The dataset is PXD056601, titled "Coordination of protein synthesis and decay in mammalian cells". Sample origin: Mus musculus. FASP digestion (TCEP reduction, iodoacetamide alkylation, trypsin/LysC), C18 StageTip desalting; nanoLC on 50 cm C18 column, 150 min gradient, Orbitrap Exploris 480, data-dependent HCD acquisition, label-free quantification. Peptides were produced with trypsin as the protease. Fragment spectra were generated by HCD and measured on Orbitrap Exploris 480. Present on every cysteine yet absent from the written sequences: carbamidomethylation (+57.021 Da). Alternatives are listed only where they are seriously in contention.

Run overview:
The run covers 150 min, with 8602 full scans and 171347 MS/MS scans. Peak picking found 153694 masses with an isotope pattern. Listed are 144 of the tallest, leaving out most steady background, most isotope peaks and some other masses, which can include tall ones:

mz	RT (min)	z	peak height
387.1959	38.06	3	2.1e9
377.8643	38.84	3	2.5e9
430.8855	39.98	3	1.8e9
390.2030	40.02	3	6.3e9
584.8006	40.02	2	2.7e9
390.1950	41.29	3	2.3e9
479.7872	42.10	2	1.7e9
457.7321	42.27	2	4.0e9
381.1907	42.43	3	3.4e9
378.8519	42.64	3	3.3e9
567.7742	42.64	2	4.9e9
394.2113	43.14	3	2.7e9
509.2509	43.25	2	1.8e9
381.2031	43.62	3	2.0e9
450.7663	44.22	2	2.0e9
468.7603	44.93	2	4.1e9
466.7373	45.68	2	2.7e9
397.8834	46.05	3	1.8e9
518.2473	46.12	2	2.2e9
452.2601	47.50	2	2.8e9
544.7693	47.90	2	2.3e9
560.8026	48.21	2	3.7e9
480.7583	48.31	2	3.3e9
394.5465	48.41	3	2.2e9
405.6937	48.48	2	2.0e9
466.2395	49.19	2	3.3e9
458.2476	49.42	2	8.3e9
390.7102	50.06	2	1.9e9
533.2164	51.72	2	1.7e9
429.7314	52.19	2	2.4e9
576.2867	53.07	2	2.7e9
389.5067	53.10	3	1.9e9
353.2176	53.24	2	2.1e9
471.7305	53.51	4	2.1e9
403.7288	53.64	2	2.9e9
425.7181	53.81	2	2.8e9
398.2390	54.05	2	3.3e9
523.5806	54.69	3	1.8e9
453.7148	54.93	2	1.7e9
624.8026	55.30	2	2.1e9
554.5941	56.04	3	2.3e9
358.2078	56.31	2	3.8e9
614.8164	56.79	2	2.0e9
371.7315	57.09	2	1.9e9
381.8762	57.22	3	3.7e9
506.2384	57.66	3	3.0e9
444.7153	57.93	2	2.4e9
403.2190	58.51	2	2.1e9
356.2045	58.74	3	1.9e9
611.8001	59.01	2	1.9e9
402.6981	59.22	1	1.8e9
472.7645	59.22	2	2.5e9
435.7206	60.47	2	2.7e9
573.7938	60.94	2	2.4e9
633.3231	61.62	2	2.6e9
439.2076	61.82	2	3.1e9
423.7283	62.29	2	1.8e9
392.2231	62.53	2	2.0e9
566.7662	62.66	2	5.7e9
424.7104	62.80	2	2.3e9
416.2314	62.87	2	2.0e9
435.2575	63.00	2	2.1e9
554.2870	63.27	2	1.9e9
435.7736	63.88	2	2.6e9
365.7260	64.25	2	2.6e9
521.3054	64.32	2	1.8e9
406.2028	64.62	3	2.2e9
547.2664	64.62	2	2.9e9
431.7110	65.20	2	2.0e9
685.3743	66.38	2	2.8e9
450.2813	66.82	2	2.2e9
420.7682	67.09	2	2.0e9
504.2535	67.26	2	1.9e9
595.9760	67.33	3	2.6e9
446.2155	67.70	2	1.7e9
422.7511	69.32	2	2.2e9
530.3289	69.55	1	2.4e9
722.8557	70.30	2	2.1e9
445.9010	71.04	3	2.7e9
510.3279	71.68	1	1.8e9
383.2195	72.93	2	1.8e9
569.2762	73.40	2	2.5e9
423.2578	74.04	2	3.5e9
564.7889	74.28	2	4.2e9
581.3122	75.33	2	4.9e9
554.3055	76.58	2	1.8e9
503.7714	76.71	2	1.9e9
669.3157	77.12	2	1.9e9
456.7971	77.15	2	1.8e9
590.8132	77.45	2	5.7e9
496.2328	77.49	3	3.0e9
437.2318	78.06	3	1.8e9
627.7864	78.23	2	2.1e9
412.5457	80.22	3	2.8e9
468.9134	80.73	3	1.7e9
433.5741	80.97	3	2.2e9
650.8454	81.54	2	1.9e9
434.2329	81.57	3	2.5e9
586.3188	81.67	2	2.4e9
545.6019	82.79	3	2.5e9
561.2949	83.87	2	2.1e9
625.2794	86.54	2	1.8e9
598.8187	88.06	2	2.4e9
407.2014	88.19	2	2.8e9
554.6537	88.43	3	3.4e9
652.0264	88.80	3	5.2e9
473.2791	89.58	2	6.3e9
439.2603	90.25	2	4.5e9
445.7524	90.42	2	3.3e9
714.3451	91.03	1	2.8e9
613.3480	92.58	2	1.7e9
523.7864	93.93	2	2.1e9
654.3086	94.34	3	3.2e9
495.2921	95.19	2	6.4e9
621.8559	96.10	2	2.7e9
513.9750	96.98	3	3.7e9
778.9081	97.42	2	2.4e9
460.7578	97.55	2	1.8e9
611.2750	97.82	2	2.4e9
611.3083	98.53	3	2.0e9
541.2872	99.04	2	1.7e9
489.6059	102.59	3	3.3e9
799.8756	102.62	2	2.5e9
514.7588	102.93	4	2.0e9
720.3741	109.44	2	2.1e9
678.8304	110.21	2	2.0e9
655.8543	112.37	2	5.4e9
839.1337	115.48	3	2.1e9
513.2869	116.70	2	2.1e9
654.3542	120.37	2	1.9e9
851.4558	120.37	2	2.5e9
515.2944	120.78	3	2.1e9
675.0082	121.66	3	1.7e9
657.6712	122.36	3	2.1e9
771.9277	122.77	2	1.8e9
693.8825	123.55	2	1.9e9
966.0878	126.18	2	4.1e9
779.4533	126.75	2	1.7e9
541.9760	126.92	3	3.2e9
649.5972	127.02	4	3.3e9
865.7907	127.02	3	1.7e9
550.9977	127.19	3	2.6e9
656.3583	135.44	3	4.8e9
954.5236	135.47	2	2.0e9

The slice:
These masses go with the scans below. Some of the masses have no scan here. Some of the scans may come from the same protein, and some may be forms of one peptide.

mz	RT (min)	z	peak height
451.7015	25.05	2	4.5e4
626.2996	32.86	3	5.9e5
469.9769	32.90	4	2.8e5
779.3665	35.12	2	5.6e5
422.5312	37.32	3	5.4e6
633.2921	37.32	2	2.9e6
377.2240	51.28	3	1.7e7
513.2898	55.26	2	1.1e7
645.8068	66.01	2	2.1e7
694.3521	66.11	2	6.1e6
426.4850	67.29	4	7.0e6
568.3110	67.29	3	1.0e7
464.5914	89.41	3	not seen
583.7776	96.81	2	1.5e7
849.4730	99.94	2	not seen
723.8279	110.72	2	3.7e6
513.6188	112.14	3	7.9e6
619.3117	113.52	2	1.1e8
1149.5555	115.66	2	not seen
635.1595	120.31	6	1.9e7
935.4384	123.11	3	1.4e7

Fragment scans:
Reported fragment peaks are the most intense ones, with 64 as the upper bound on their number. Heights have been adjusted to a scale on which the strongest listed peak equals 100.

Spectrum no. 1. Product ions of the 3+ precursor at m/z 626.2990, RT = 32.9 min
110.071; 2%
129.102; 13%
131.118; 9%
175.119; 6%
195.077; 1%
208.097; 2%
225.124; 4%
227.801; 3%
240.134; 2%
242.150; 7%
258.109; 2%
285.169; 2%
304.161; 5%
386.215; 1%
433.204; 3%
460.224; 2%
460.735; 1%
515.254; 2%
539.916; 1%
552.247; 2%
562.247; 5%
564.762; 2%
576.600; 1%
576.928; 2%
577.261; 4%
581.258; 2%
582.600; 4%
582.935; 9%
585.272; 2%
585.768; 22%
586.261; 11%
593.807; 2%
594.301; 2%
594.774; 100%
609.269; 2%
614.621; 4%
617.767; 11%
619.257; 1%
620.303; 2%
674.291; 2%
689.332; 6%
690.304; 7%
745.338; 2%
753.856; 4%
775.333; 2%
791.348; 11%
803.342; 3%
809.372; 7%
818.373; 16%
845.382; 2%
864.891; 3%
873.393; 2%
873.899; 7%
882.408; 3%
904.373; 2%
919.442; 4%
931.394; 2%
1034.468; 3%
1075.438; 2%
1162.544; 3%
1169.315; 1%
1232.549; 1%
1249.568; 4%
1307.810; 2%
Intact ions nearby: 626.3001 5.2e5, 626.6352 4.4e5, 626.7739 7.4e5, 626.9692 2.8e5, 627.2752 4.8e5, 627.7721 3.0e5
Candidates: {"LQEEKSQDKTQEEER": 0.99}
From: Intersectin-2 (Itsn2, Q9Z0R6)
Labelled peaks:
175.119,y1
304.161,y2
433.204,y3
562.247,y4
690.304,y5
791.348,y6
919.442,y7
460.224,y7(2+)
1034.468,y8
1162.544,y9
1249.568,y10
689.332,y11(2+)
753.856,y12(2+)
818.373,y13(2+)
882.408,y14(2+)
242.150,b2
594.301,b10(2+)
208.097,y3-H2O(2+)
1232.549,y10-NH3
745.338,y12-NH3(2+)
809.372,y13-H2O(2+)
873.393,y14-H2O(2+)
873.899,y14-NH3(2+)
225.124,b2-NH3
620.303,precursor-H2O(3+)

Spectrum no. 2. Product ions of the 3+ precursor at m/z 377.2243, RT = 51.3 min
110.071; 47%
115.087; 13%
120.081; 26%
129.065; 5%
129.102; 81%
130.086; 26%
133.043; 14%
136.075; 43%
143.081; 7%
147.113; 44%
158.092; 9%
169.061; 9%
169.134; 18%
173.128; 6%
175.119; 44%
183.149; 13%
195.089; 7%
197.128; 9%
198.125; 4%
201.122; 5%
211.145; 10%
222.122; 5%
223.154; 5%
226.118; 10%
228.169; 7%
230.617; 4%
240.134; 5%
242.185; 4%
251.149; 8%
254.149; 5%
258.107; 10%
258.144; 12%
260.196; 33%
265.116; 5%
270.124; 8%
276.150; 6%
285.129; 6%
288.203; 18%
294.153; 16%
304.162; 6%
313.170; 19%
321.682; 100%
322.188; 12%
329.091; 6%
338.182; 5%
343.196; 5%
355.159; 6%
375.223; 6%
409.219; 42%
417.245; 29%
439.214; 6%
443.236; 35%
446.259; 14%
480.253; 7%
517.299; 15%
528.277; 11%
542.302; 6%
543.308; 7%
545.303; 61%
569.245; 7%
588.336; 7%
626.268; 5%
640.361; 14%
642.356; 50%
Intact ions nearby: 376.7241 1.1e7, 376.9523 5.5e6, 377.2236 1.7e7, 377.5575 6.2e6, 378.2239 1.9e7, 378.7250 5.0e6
Candidates: {"VKVSQAAADLK": 0.65, "VKGSLGAAGELK": 0.30}
From: Guanine nucleotide-binding protein G(I)/G(S)/G(O) subunit gamma-5 (Gng5, Q80SZ7), if the peptide is right
Labelled peaks for the leading candidate:
147.113,y1
260.196,y2
375.223,y3
446.259,y4
517.299,y5
588.336,y6
228.169,b2
129.102,y1-H2O
130.086,y1-NH3
242.185,y2-H2O
443.236,y9-NH3(2+)
211.145,b2-NH3

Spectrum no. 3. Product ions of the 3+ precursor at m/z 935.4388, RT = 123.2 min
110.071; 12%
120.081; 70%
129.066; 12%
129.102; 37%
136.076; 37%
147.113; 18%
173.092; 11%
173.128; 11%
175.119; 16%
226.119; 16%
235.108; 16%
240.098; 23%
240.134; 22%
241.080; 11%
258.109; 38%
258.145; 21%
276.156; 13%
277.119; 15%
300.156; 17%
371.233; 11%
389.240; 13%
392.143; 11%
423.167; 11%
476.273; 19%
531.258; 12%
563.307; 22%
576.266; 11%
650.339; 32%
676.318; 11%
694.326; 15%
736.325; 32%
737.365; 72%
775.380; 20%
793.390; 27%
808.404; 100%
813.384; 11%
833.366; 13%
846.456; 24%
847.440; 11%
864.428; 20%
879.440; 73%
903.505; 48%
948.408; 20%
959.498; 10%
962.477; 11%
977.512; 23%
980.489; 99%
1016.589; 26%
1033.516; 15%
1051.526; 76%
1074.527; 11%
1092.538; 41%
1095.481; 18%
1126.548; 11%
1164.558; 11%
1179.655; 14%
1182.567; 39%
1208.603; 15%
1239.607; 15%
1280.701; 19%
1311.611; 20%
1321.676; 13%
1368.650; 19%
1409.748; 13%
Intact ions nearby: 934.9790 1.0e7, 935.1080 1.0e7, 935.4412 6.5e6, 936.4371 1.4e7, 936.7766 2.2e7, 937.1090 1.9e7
Candidates: no peptide assigned

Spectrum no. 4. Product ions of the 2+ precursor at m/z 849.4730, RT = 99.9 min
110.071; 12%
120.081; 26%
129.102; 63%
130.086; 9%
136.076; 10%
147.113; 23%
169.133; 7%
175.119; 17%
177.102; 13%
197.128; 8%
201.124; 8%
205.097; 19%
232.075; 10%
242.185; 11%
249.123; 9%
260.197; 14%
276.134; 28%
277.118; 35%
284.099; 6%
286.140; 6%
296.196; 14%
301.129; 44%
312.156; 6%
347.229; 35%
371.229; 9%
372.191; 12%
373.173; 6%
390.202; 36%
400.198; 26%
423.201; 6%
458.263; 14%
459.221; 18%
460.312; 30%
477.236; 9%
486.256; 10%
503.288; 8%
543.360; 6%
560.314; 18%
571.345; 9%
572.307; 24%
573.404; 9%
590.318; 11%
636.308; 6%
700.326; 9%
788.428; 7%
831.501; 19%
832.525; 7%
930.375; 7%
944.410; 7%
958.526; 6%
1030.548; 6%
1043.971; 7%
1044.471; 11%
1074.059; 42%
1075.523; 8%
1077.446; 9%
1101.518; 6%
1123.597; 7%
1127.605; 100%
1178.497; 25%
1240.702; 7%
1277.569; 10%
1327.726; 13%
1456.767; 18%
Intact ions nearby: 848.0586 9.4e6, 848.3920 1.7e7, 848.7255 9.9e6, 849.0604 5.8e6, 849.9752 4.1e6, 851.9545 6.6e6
Candidates: {"IKESLPIELDQLSGR": 0.99}
From: Oxidation resistance protein 1 (Oxr1, Q4KMM3)
Labelled peaks:
175.119,y1
560.314,y5
788.428,y7
1030.548,y9
1127.605,y10
1240.702,y11
1327.726,y12
1456.767,y13
242.185,b2
371.229,b3
458.263,b4
571.345,b5
Probable co-eluting peptide: GFAFVTFDDHDSVDK, charge 2, m/z 850.38; its peaks: y1 147.113, b2 205.097, b3 276.134, b4 423.201, y6 700.326, y9 1077.446, y10 1178.497, y11 1277.569

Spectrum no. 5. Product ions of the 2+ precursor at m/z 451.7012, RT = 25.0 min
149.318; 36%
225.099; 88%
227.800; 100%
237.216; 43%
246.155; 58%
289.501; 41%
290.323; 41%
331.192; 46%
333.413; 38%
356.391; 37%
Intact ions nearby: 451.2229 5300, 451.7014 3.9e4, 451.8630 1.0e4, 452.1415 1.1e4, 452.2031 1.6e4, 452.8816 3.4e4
Candidates: {"SHTSEDAR": 0.90}
From: Protein NDRG1 (Ndrg1, Q62433)
Labelled peaks:
246.155,y2
225.099,b2

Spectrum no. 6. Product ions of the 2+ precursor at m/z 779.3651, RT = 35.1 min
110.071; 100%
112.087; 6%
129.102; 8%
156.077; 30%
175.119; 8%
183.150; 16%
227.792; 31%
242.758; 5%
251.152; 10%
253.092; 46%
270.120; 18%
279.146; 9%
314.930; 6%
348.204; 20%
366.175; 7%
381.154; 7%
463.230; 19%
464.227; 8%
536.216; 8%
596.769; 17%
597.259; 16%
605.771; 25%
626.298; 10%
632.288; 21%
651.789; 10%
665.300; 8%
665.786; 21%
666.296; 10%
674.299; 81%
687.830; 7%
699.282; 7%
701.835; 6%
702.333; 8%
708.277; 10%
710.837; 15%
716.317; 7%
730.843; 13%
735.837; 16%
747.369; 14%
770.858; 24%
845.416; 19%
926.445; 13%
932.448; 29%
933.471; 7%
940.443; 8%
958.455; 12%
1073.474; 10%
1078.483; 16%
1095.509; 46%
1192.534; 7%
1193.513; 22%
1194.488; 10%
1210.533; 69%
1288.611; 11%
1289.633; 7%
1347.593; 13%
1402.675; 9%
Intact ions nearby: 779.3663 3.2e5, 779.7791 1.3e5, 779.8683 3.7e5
Candidates: no reliable match

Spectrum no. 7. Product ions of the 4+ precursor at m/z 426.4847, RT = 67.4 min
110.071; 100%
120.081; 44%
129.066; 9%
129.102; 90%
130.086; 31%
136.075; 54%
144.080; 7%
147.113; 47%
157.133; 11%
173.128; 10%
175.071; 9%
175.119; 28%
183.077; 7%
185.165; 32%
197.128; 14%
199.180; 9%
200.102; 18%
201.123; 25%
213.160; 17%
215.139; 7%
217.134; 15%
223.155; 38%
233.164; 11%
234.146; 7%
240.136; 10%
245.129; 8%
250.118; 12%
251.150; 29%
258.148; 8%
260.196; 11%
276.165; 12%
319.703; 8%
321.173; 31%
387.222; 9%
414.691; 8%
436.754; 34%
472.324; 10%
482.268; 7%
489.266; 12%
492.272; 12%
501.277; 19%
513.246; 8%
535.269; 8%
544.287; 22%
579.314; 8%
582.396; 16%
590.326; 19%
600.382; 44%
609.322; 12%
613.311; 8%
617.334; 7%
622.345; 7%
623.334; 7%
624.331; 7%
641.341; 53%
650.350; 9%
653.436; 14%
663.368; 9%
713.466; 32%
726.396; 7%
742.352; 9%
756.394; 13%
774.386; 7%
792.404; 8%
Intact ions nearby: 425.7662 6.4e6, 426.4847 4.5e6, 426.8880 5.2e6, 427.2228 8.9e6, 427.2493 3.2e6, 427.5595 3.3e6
Candidates: {"LKEQLDALEKETASK": 0.90}
From: Intersectin-2 (Itsn2, Q9Z0R6)
Labelled peaks:
147.113,y1
234.146,y2
535.269,y5
663.368,y6
792.404,y7
129.102,y1-H2O
130.086,y1-NH3
774.386,y7-H2O
482.268,b4-NH3
726.396,b13-H2O(2+)

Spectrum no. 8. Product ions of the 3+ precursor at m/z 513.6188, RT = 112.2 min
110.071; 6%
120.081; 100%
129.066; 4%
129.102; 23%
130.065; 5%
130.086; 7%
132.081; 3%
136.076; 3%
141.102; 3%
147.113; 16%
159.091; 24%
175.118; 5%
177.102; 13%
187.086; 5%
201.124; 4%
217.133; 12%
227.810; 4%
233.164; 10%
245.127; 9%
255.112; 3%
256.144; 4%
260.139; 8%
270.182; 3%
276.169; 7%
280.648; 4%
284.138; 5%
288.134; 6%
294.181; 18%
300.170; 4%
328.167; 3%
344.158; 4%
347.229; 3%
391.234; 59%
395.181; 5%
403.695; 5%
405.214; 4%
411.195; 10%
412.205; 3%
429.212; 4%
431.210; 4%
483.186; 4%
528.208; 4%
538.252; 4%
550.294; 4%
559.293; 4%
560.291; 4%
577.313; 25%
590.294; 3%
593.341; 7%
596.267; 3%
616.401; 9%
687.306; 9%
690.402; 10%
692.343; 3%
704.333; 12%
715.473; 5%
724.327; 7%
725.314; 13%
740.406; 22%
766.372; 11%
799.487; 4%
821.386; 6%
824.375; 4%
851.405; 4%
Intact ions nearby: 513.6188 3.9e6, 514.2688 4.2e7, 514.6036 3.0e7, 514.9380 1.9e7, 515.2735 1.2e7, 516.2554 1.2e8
Candidates: {"HEDTLEVVGLVLSK": 0.90}
From: Tumor necrosis factor receptor superfamily member 1A (Tnfrsf1a, P25118)
Labelled peaks:
147.113,y1
347.229,y3
616.401,y6
715.473,y7
483.186,b4
596.267,b5
725.314,b6
824.375,b7
129.102,y1-H2O
130.086,y1-NH3
403.695,b7-H2O(2+)
110.071,immonium H
Probable co-eluting peptide: FKEANNFLWPFK, charge 3, m/z 514.27; its peaks: b2 276.169, y2 294.181, y3 391.234, b3 405.214, y4 577.313, b5 590.294, y5 690.402, b6 704.333, b7 851.405

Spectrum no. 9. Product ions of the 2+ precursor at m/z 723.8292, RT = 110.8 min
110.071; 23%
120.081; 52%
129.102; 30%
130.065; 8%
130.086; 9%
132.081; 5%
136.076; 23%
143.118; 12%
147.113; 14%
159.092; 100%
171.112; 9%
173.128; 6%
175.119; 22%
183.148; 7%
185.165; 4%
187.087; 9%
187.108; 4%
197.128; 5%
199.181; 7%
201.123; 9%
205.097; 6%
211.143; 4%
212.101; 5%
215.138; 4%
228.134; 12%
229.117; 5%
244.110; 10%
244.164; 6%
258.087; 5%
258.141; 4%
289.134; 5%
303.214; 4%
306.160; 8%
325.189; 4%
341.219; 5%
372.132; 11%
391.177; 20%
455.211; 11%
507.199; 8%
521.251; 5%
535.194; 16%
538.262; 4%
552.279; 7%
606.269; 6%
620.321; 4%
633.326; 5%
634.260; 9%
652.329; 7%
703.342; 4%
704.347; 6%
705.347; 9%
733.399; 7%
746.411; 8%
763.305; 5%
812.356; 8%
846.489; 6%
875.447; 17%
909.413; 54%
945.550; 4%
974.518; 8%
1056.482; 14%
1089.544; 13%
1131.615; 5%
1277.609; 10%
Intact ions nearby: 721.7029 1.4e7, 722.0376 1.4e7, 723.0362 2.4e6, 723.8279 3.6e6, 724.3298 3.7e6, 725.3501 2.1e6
Candidates: {"FGWFPCNYVEK": 0.99}
From: Intersectin-2 (Itsn2, Q9Z0R6)
Labelled peaks:
147.113,y1
652.329,y5
812.356,y6
909.413,y7
455.211,y7(2+)
1056.482,y8
205.097,b2
391.177,b3
129.102,y1-H2O
130.086,y1-NH3
187.087,b2-H2O
201.123,int. VE-CO
229.117,int. VE
244.110,int. GW
372.132,int. PCN
535.194,int. PCNY
634.260,int. PCNYV
763.305,int. PCNYVE
120.081,immonium F
136.076,immonium Y
159.092,immonium W

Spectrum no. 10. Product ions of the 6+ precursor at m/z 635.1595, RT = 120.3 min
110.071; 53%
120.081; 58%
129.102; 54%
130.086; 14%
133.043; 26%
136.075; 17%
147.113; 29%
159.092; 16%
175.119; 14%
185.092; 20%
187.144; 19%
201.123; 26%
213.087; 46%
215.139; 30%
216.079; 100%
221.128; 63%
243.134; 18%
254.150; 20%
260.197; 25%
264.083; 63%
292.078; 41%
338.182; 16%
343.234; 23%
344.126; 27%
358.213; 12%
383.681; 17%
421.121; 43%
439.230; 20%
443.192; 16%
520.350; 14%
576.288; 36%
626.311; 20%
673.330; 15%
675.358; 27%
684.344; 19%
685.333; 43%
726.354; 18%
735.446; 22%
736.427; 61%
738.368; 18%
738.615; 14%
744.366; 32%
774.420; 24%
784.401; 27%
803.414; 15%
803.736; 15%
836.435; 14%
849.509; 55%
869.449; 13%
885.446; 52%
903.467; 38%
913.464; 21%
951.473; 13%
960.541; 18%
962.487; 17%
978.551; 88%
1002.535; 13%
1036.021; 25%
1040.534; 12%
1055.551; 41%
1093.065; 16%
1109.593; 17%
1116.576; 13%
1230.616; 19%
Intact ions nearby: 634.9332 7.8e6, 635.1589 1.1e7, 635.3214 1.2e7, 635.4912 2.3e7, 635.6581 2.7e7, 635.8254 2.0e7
Candidates: {"ISGWTQALPDMVVSHLFGKEEIHNNVEVVHTYR": 0.99}
From: Protein NDRG1 (Ndrg1, Q62433)
Labelled peaks:
175.119,y1
338.182,y2
439.230,y3
576.288,y4
675.358,y5
774.420,y6
903.467,y7
1002.535,y8
1116.576,y9
1230.616,y10
684.344,y11(2+)
962.487,y16(2+)
1036.021,y17(2+)
803.414,y20(3+)
836.435,y21(3+)
869.449,y22(3+)
951.473,y24(3+)
201.123,b2
673.330,b6
744.366,b7
726.354,b7-H2O
344.126,int. PDM
443.192,int. PDMV
110.071,immonium H
120.081,immonium F
136.075,immonium Y
159.092,immonium W

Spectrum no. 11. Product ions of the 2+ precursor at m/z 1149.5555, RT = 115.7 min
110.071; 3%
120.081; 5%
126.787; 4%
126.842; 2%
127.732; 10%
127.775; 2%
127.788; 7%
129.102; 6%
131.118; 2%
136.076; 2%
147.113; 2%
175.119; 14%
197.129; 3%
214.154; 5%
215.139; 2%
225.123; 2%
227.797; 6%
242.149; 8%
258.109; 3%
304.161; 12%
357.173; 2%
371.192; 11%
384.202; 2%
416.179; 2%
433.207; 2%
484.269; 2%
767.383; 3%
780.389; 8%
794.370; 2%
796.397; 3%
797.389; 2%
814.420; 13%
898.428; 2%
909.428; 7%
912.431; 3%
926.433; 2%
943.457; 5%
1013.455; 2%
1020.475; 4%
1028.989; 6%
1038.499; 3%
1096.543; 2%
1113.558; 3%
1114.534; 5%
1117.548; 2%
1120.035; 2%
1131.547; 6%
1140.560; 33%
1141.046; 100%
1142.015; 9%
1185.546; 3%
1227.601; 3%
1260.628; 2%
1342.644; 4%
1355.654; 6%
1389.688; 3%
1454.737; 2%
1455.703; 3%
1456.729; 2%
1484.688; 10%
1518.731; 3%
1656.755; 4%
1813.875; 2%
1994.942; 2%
Candidates: {"QLPFRGDEGIFEESFIEER": 0.99}
From: a variant or close relative of Sorting nexin-12 (Snx12, O70493)
Labelled peaks:
175.119,y1
304.161,y2
433.207,y3
780.389,y6
909.428,y7
1185.546,y9
1355.654,y11
1484.688,y12
1656.755,y14
1028.989,y17(2+)
242.149,b2
814.420,b7
943.457,b8
1113.558,b10
1260.628,b11
1389.688,b12
1518.731,b13
1994.942,b17
416.179,y3-NH3
1020.475,y8-H2O
898.428,y15-NH3(2+)
225.123,b2-NH3
796.397,b7-H2O
797.389,b7-NH3
926.433,b8-NH3
1096.543,b10-NH3
794.370,b14-H2O(2+)
214.154,a2
1140.560,precursor-H2O(2+)
1141.046,precursor-NH3(2+)
120.081,immonium F

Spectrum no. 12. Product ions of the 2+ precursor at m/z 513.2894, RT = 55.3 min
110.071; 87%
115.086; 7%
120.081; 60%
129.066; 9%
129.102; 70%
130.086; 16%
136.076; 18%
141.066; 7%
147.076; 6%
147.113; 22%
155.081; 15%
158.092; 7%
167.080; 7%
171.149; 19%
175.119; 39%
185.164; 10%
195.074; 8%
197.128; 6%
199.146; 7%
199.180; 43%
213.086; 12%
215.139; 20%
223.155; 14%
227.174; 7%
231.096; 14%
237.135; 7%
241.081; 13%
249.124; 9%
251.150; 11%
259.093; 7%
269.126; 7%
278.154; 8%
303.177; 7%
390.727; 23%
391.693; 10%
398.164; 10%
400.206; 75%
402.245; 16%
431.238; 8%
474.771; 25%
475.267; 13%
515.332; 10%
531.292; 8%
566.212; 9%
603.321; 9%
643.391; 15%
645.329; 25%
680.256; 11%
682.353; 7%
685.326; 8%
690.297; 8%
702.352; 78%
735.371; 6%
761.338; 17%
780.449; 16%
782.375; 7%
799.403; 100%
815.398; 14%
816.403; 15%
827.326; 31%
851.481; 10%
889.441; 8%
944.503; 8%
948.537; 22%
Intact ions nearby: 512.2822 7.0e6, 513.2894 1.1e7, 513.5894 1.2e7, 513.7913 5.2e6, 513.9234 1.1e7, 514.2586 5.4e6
Candidates: {"LIPGNEVQR": 0.99}
From: Intersectin-2 (Itsn2, Q9Z0R6)
Labelled peaks:
175.119,y1
303.177,y2
402.245,y3
531.292,y4
645.329,y5
702.352,y6
799.403,y7
400.206,y7(2+)
227.174,b2
158.092,y1-NH3
685.326,y6-NH3
782.375,y7-NH3
391.693,y7-NH3(2+)
199.180,a2
269.126,int. PGN
398.164,int. PGNE
Probable co-eluting peptide: EESSGTPAHQLNLR, charge 3, m/z 513.59; its peaks: b2 259.093, y4 515.332, y5 643.391, y6 780.449, y7 851.481, y8 948.537

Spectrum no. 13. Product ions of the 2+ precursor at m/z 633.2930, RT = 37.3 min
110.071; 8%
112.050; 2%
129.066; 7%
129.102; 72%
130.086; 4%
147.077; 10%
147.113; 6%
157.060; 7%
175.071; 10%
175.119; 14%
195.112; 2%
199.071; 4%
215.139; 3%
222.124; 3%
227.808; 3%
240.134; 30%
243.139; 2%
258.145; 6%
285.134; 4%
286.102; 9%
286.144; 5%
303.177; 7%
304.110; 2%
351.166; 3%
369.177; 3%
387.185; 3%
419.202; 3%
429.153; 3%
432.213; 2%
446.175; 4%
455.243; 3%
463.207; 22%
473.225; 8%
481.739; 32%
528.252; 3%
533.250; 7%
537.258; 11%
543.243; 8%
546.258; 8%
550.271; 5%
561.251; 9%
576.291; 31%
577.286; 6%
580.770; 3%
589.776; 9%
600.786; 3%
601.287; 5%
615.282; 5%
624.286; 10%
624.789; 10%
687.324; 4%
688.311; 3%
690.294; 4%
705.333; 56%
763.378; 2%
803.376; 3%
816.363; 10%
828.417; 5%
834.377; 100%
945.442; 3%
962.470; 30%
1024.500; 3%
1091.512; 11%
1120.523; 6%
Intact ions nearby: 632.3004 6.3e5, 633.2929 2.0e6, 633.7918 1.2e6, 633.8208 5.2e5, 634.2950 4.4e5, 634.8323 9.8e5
Candidates: {"SSEKEELCQR": 0.99}
From: Intersectin-2 (Itsn2, Q9Z0R6)
Labelled peaks:
175.119,y1
303.177,y2
463.207,y3
576.291,y4
705.333,y5
834.377,y6
962.470,y7
481.739,y7(2+)
1091.512,y8
546.258,y8(2+)
589.776,y9(2+)
175.071,b2
304.110,b3
561.251,b5
690.294,b6
803.376,b7
687.324,y5-H2O
688.311,y5-NH3
816.363,y6-H2O
945.442,y7-NH3
473.225,y7-NH3(2+)
537.258,y8-H2O(2+)
580.770,y9-H2O(2+)
157.060,b2-H2O
286.102,b3-H2O
543.243,b5-H2O
147.077,a2
624.286,precursor-H2O(2+)
240.134,int. EK-H2O
258.145,int. EK
369.177,int. EKE-H2O
387.185,int. EKE
624.789,precursor-H2O(2+) M+1

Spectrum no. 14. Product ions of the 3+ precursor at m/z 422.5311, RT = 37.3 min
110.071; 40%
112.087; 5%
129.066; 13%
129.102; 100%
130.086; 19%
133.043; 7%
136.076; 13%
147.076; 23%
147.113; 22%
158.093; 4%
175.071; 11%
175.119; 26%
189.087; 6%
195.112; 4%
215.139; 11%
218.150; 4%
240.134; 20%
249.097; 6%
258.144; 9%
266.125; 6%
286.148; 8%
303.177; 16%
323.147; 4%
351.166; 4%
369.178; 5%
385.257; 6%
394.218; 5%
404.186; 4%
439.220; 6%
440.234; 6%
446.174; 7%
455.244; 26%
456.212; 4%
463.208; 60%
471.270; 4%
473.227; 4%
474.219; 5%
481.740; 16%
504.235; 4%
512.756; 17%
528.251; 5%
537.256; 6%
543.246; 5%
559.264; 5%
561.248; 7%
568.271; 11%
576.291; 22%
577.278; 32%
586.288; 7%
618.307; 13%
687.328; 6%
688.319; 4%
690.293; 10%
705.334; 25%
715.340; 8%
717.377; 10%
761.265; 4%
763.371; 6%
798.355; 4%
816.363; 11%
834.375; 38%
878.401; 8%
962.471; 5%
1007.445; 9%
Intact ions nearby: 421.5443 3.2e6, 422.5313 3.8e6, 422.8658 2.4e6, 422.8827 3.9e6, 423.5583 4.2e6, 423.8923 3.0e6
The same neutral mass as scan 13, in a different charge state and at about the same time. The peaks in common include scan 13's y1, y2, y3, y4, y5, y6, y7 and y7(2+).
Candidates: {"SSEKEELCQR": 0.99}
From: Intersectin-2 (Itsn2, Q9Z0R6)
Labelled peaks:
175.119,y1
303.177,y2
463.208,y3
576.291,y4
705.334,y5
834.375,y6
962.471,y7
481.740,y7(2+)
175.071,b2
561.248,b5
690.293,b6
158.093,y1-NH3
286.148,y2-NH3
559.264,y4-NH3
687.328,y5-H2O
816.363,y6-H2O
473.227,y7-NH3(2+)
537.256,y8-H2O(2+)
147.076,a2
474.219,int. SEKE
112.087,immonium R-NH3
133.043,immonium C(cam)

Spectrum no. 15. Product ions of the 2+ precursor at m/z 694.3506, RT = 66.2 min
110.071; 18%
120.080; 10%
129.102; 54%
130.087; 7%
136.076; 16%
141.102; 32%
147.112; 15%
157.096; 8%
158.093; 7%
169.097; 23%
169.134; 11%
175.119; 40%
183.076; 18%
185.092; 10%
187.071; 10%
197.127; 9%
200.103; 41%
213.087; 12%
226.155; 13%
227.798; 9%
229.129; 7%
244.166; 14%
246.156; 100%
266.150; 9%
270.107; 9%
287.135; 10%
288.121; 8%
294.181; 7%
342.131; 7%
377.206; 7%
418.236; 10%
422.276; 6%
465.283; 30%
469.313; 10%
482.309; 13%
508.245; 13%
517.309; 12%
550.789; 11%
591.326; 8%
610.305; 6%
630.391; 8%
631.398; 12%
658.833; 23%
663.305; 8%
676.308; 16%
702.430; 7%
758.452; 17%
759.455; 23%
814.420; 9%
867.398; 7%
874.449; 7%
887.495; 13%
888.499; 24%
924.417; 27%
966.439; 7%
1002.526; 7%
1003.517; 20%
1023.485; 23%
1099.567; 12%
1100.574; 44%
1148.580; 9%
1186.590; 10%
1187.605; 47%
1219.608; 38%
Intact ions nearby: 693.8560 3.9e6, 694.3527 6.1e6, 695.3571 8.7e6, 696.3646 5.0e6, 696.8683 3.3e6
Candidates: {"APPVVGGFNSNGGSK": 0.99}
From: D-glucuronyl C5-epimerase (Glce, Q9EPS3)
Labelled peaks:
147.112,y1
663.305,y7
867.398,y9
924.417,y10
1023.485,y11
1219.608,y13
610.305,y13(2+)
658.833,y14(2+)
169.097,b2
266.150,b3
129.102,y1-H2O
130.087,y1-NH3
141.102,a2
294.181,int. PPV
120.080,immonium F

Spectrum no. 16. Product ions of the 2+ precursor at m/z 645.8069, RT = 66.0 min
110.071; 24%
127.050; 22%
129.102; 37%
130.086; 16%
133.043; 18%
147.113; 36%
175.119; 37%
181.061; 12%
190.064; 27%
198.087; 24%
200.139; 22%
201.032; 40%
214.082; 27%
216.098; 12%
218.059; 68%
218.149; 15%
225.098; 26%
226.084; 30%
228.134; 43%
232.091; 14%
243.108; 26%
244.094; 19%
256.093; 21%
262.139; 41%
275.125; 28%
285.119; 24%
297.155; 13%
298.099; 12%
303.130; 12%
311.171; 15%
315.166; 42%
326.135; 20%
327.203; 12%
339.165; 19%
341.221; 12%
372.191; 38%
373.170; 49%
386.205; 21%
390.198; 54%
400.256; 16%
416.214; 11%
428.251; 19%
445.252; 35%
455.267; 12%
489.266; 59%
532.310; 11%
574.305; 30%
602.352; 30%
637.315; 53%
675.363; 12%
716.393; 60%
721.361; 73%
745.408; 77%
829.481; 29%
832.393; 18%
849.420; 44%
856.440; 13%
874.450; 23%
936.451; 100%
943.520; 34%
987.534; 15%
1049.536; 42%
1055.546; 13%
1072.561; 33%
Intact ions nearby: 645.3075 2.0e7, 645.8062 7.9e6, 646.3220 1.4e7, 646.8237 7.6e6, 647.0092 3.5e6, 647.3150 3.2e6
Candidates: no confident match

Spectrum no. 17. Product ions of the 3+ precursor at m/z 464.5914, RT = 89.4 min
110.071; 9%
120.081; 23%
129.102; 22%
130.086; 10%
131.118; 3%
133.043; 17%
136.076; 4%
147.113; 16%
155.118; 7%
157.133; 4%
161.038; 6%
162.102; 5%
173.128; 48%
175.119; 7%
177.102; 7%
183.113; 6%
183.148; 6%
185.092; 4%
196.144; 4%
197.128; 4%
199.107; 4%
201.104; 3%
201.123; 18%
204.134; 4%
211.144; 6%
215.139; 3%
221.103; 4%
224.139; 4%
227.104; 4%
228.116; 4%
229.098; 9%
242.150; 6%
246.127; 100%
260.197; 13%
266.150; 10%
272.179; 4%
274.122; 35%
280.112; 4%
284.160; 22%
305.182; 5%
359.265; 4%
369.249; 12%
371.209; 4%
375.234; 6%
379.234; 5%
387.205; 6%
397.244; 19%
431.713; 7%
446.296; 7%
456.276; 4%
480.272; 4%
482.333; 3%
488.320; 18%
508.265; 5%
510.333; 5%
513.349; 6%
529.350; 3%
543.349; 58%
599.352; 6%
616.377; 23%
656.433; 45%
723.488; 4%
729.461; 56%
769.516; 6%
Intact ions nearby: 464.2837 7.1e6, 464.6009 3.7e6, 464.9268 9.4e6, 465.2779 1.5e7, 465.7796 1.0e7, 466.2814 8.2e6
Candidates: {"LTRTLNCSSIVK": 0.25, "ILAADYSQLELR": 0.20, "something unlisted": 0.55}
Labelled peaks for the leading candidate:
147.113,y1
359.265,y3
446.296,y4
215.139,b2
129.102,y1-H2O
130.086,y1-NH3
197.128,b2-H2O
133.043,immonium C(cam)

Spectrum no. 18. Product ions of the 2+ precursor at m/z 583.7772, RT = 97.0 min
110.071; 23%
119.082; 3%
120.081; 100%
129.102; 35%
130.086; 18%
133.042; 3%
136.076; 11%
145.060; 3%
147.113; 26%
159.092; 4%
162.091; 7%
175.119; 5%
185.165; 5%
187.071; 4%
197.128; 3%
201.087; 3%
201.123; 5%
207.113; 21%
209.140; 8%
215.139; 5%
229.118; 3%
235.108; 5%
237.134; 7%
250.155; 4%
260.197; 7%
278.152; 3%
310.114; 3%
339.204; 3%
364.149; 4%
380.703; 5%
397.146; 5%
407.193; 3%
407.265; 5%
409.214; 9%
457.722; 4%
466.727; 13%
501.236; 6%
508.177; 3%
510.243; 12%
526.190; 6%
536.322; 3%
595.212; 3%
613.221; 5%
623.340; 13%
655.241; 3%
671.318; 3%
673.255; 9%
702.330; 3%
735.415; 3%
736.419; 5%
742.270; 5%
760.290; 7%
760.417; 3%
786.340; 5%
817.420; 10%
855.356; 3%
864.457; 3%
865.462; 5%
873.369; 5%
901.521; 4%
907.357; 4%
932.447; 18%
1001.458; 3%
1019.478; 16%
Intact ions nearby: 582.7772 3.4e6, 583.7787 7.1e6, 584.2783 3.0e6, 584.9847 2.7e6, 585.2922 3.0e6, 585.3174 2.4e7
Candidates: {"FSMFCSFLK": 0.90}
From: Ankyrin repeat and SOCS box protein 3 (Asb3, Q9WV72)
Labelled peaks:
147.113,y1
260.197,y2
407.265,y3
932.447,y7
466.727,y7(2+)
1019.478,y8
510.243,y8(2+)
235.108,b2
673.255,b5
760.290,b6
907.357,b7
129.102,y1-H2O
130.086,y1-NH3
457.722,y7-H2O(2+)
1001.458,y8-H2O
501.236,y8-H2O(2+)
655.241,b5-H2O
742.270,b6-H2O
207.113,a2
120.081,immonium F

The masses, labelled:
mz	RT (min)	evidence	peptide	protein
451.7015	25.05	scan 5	SHTSEDAR	Ndrg1
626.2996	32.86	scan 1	LQEEKSQDKTQEEER	Itsn2
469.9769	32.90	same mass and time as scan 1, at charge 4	LQEEKSQDKTQEEER	Itsn2
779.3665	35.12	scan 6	unassigned	-
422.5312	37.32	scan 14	SSEKEELCQR	Itsn2
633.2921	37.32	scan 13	SSEKEELCQR	Itsn2
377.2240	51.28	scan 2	VKVSQAAADLK (uncertain)	Gng5, if the peptide is right
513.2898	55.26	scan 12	LIPGNEVQR	Itsn2
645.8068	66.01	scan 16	unassigned	-
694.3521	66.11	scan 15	APPVVGGFNSNGGSK	Glce
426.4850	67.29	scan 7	LKEQLDALEKETASK	Itsn2
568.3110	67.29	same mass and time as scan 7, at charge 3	LKEQLDALEKETASK	Itsn2
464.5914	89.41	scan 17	LTRTLNCSSIVK (only a guess)	-
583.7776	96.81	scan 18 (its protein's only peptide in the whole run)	FSMFCSFLK	Asb3 (rests on one peptide)
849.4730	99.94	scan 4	IKESLPIELDQLSGR	Oxr1
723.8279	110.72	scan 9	FGWFPCNYVEK	Itsn2
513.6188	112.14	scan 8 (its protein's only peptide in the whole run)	HEDTLEVVGLVLSK	Tnfrsf1a (rests on one peptide)
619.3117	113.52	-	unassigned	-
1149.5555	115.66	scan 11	QLPFRGDEGIFEESFIEER	a variant or close relative of Snx12
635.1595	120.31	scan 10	ISGWTQALPDMVVSHLFGKEEIHNNVEVVHTYR	Ndrg1
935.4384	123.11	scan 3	unassigned	-

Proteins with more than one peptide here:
- Scans 1, 7, 9, 12, 13 and 14: 5 peptides of Intersectin-2 (Itsn2, Q9Z0R6). These scans cover residues 586-610, 693-707, 766-776 and 907-915 of its 1659 residues.
- Scans 5 and 10: 2 peptides of Protein NDRG1 (Ndrg1, Q62433). These scans cover residues 180-212 and 364-371 of its 394 residues.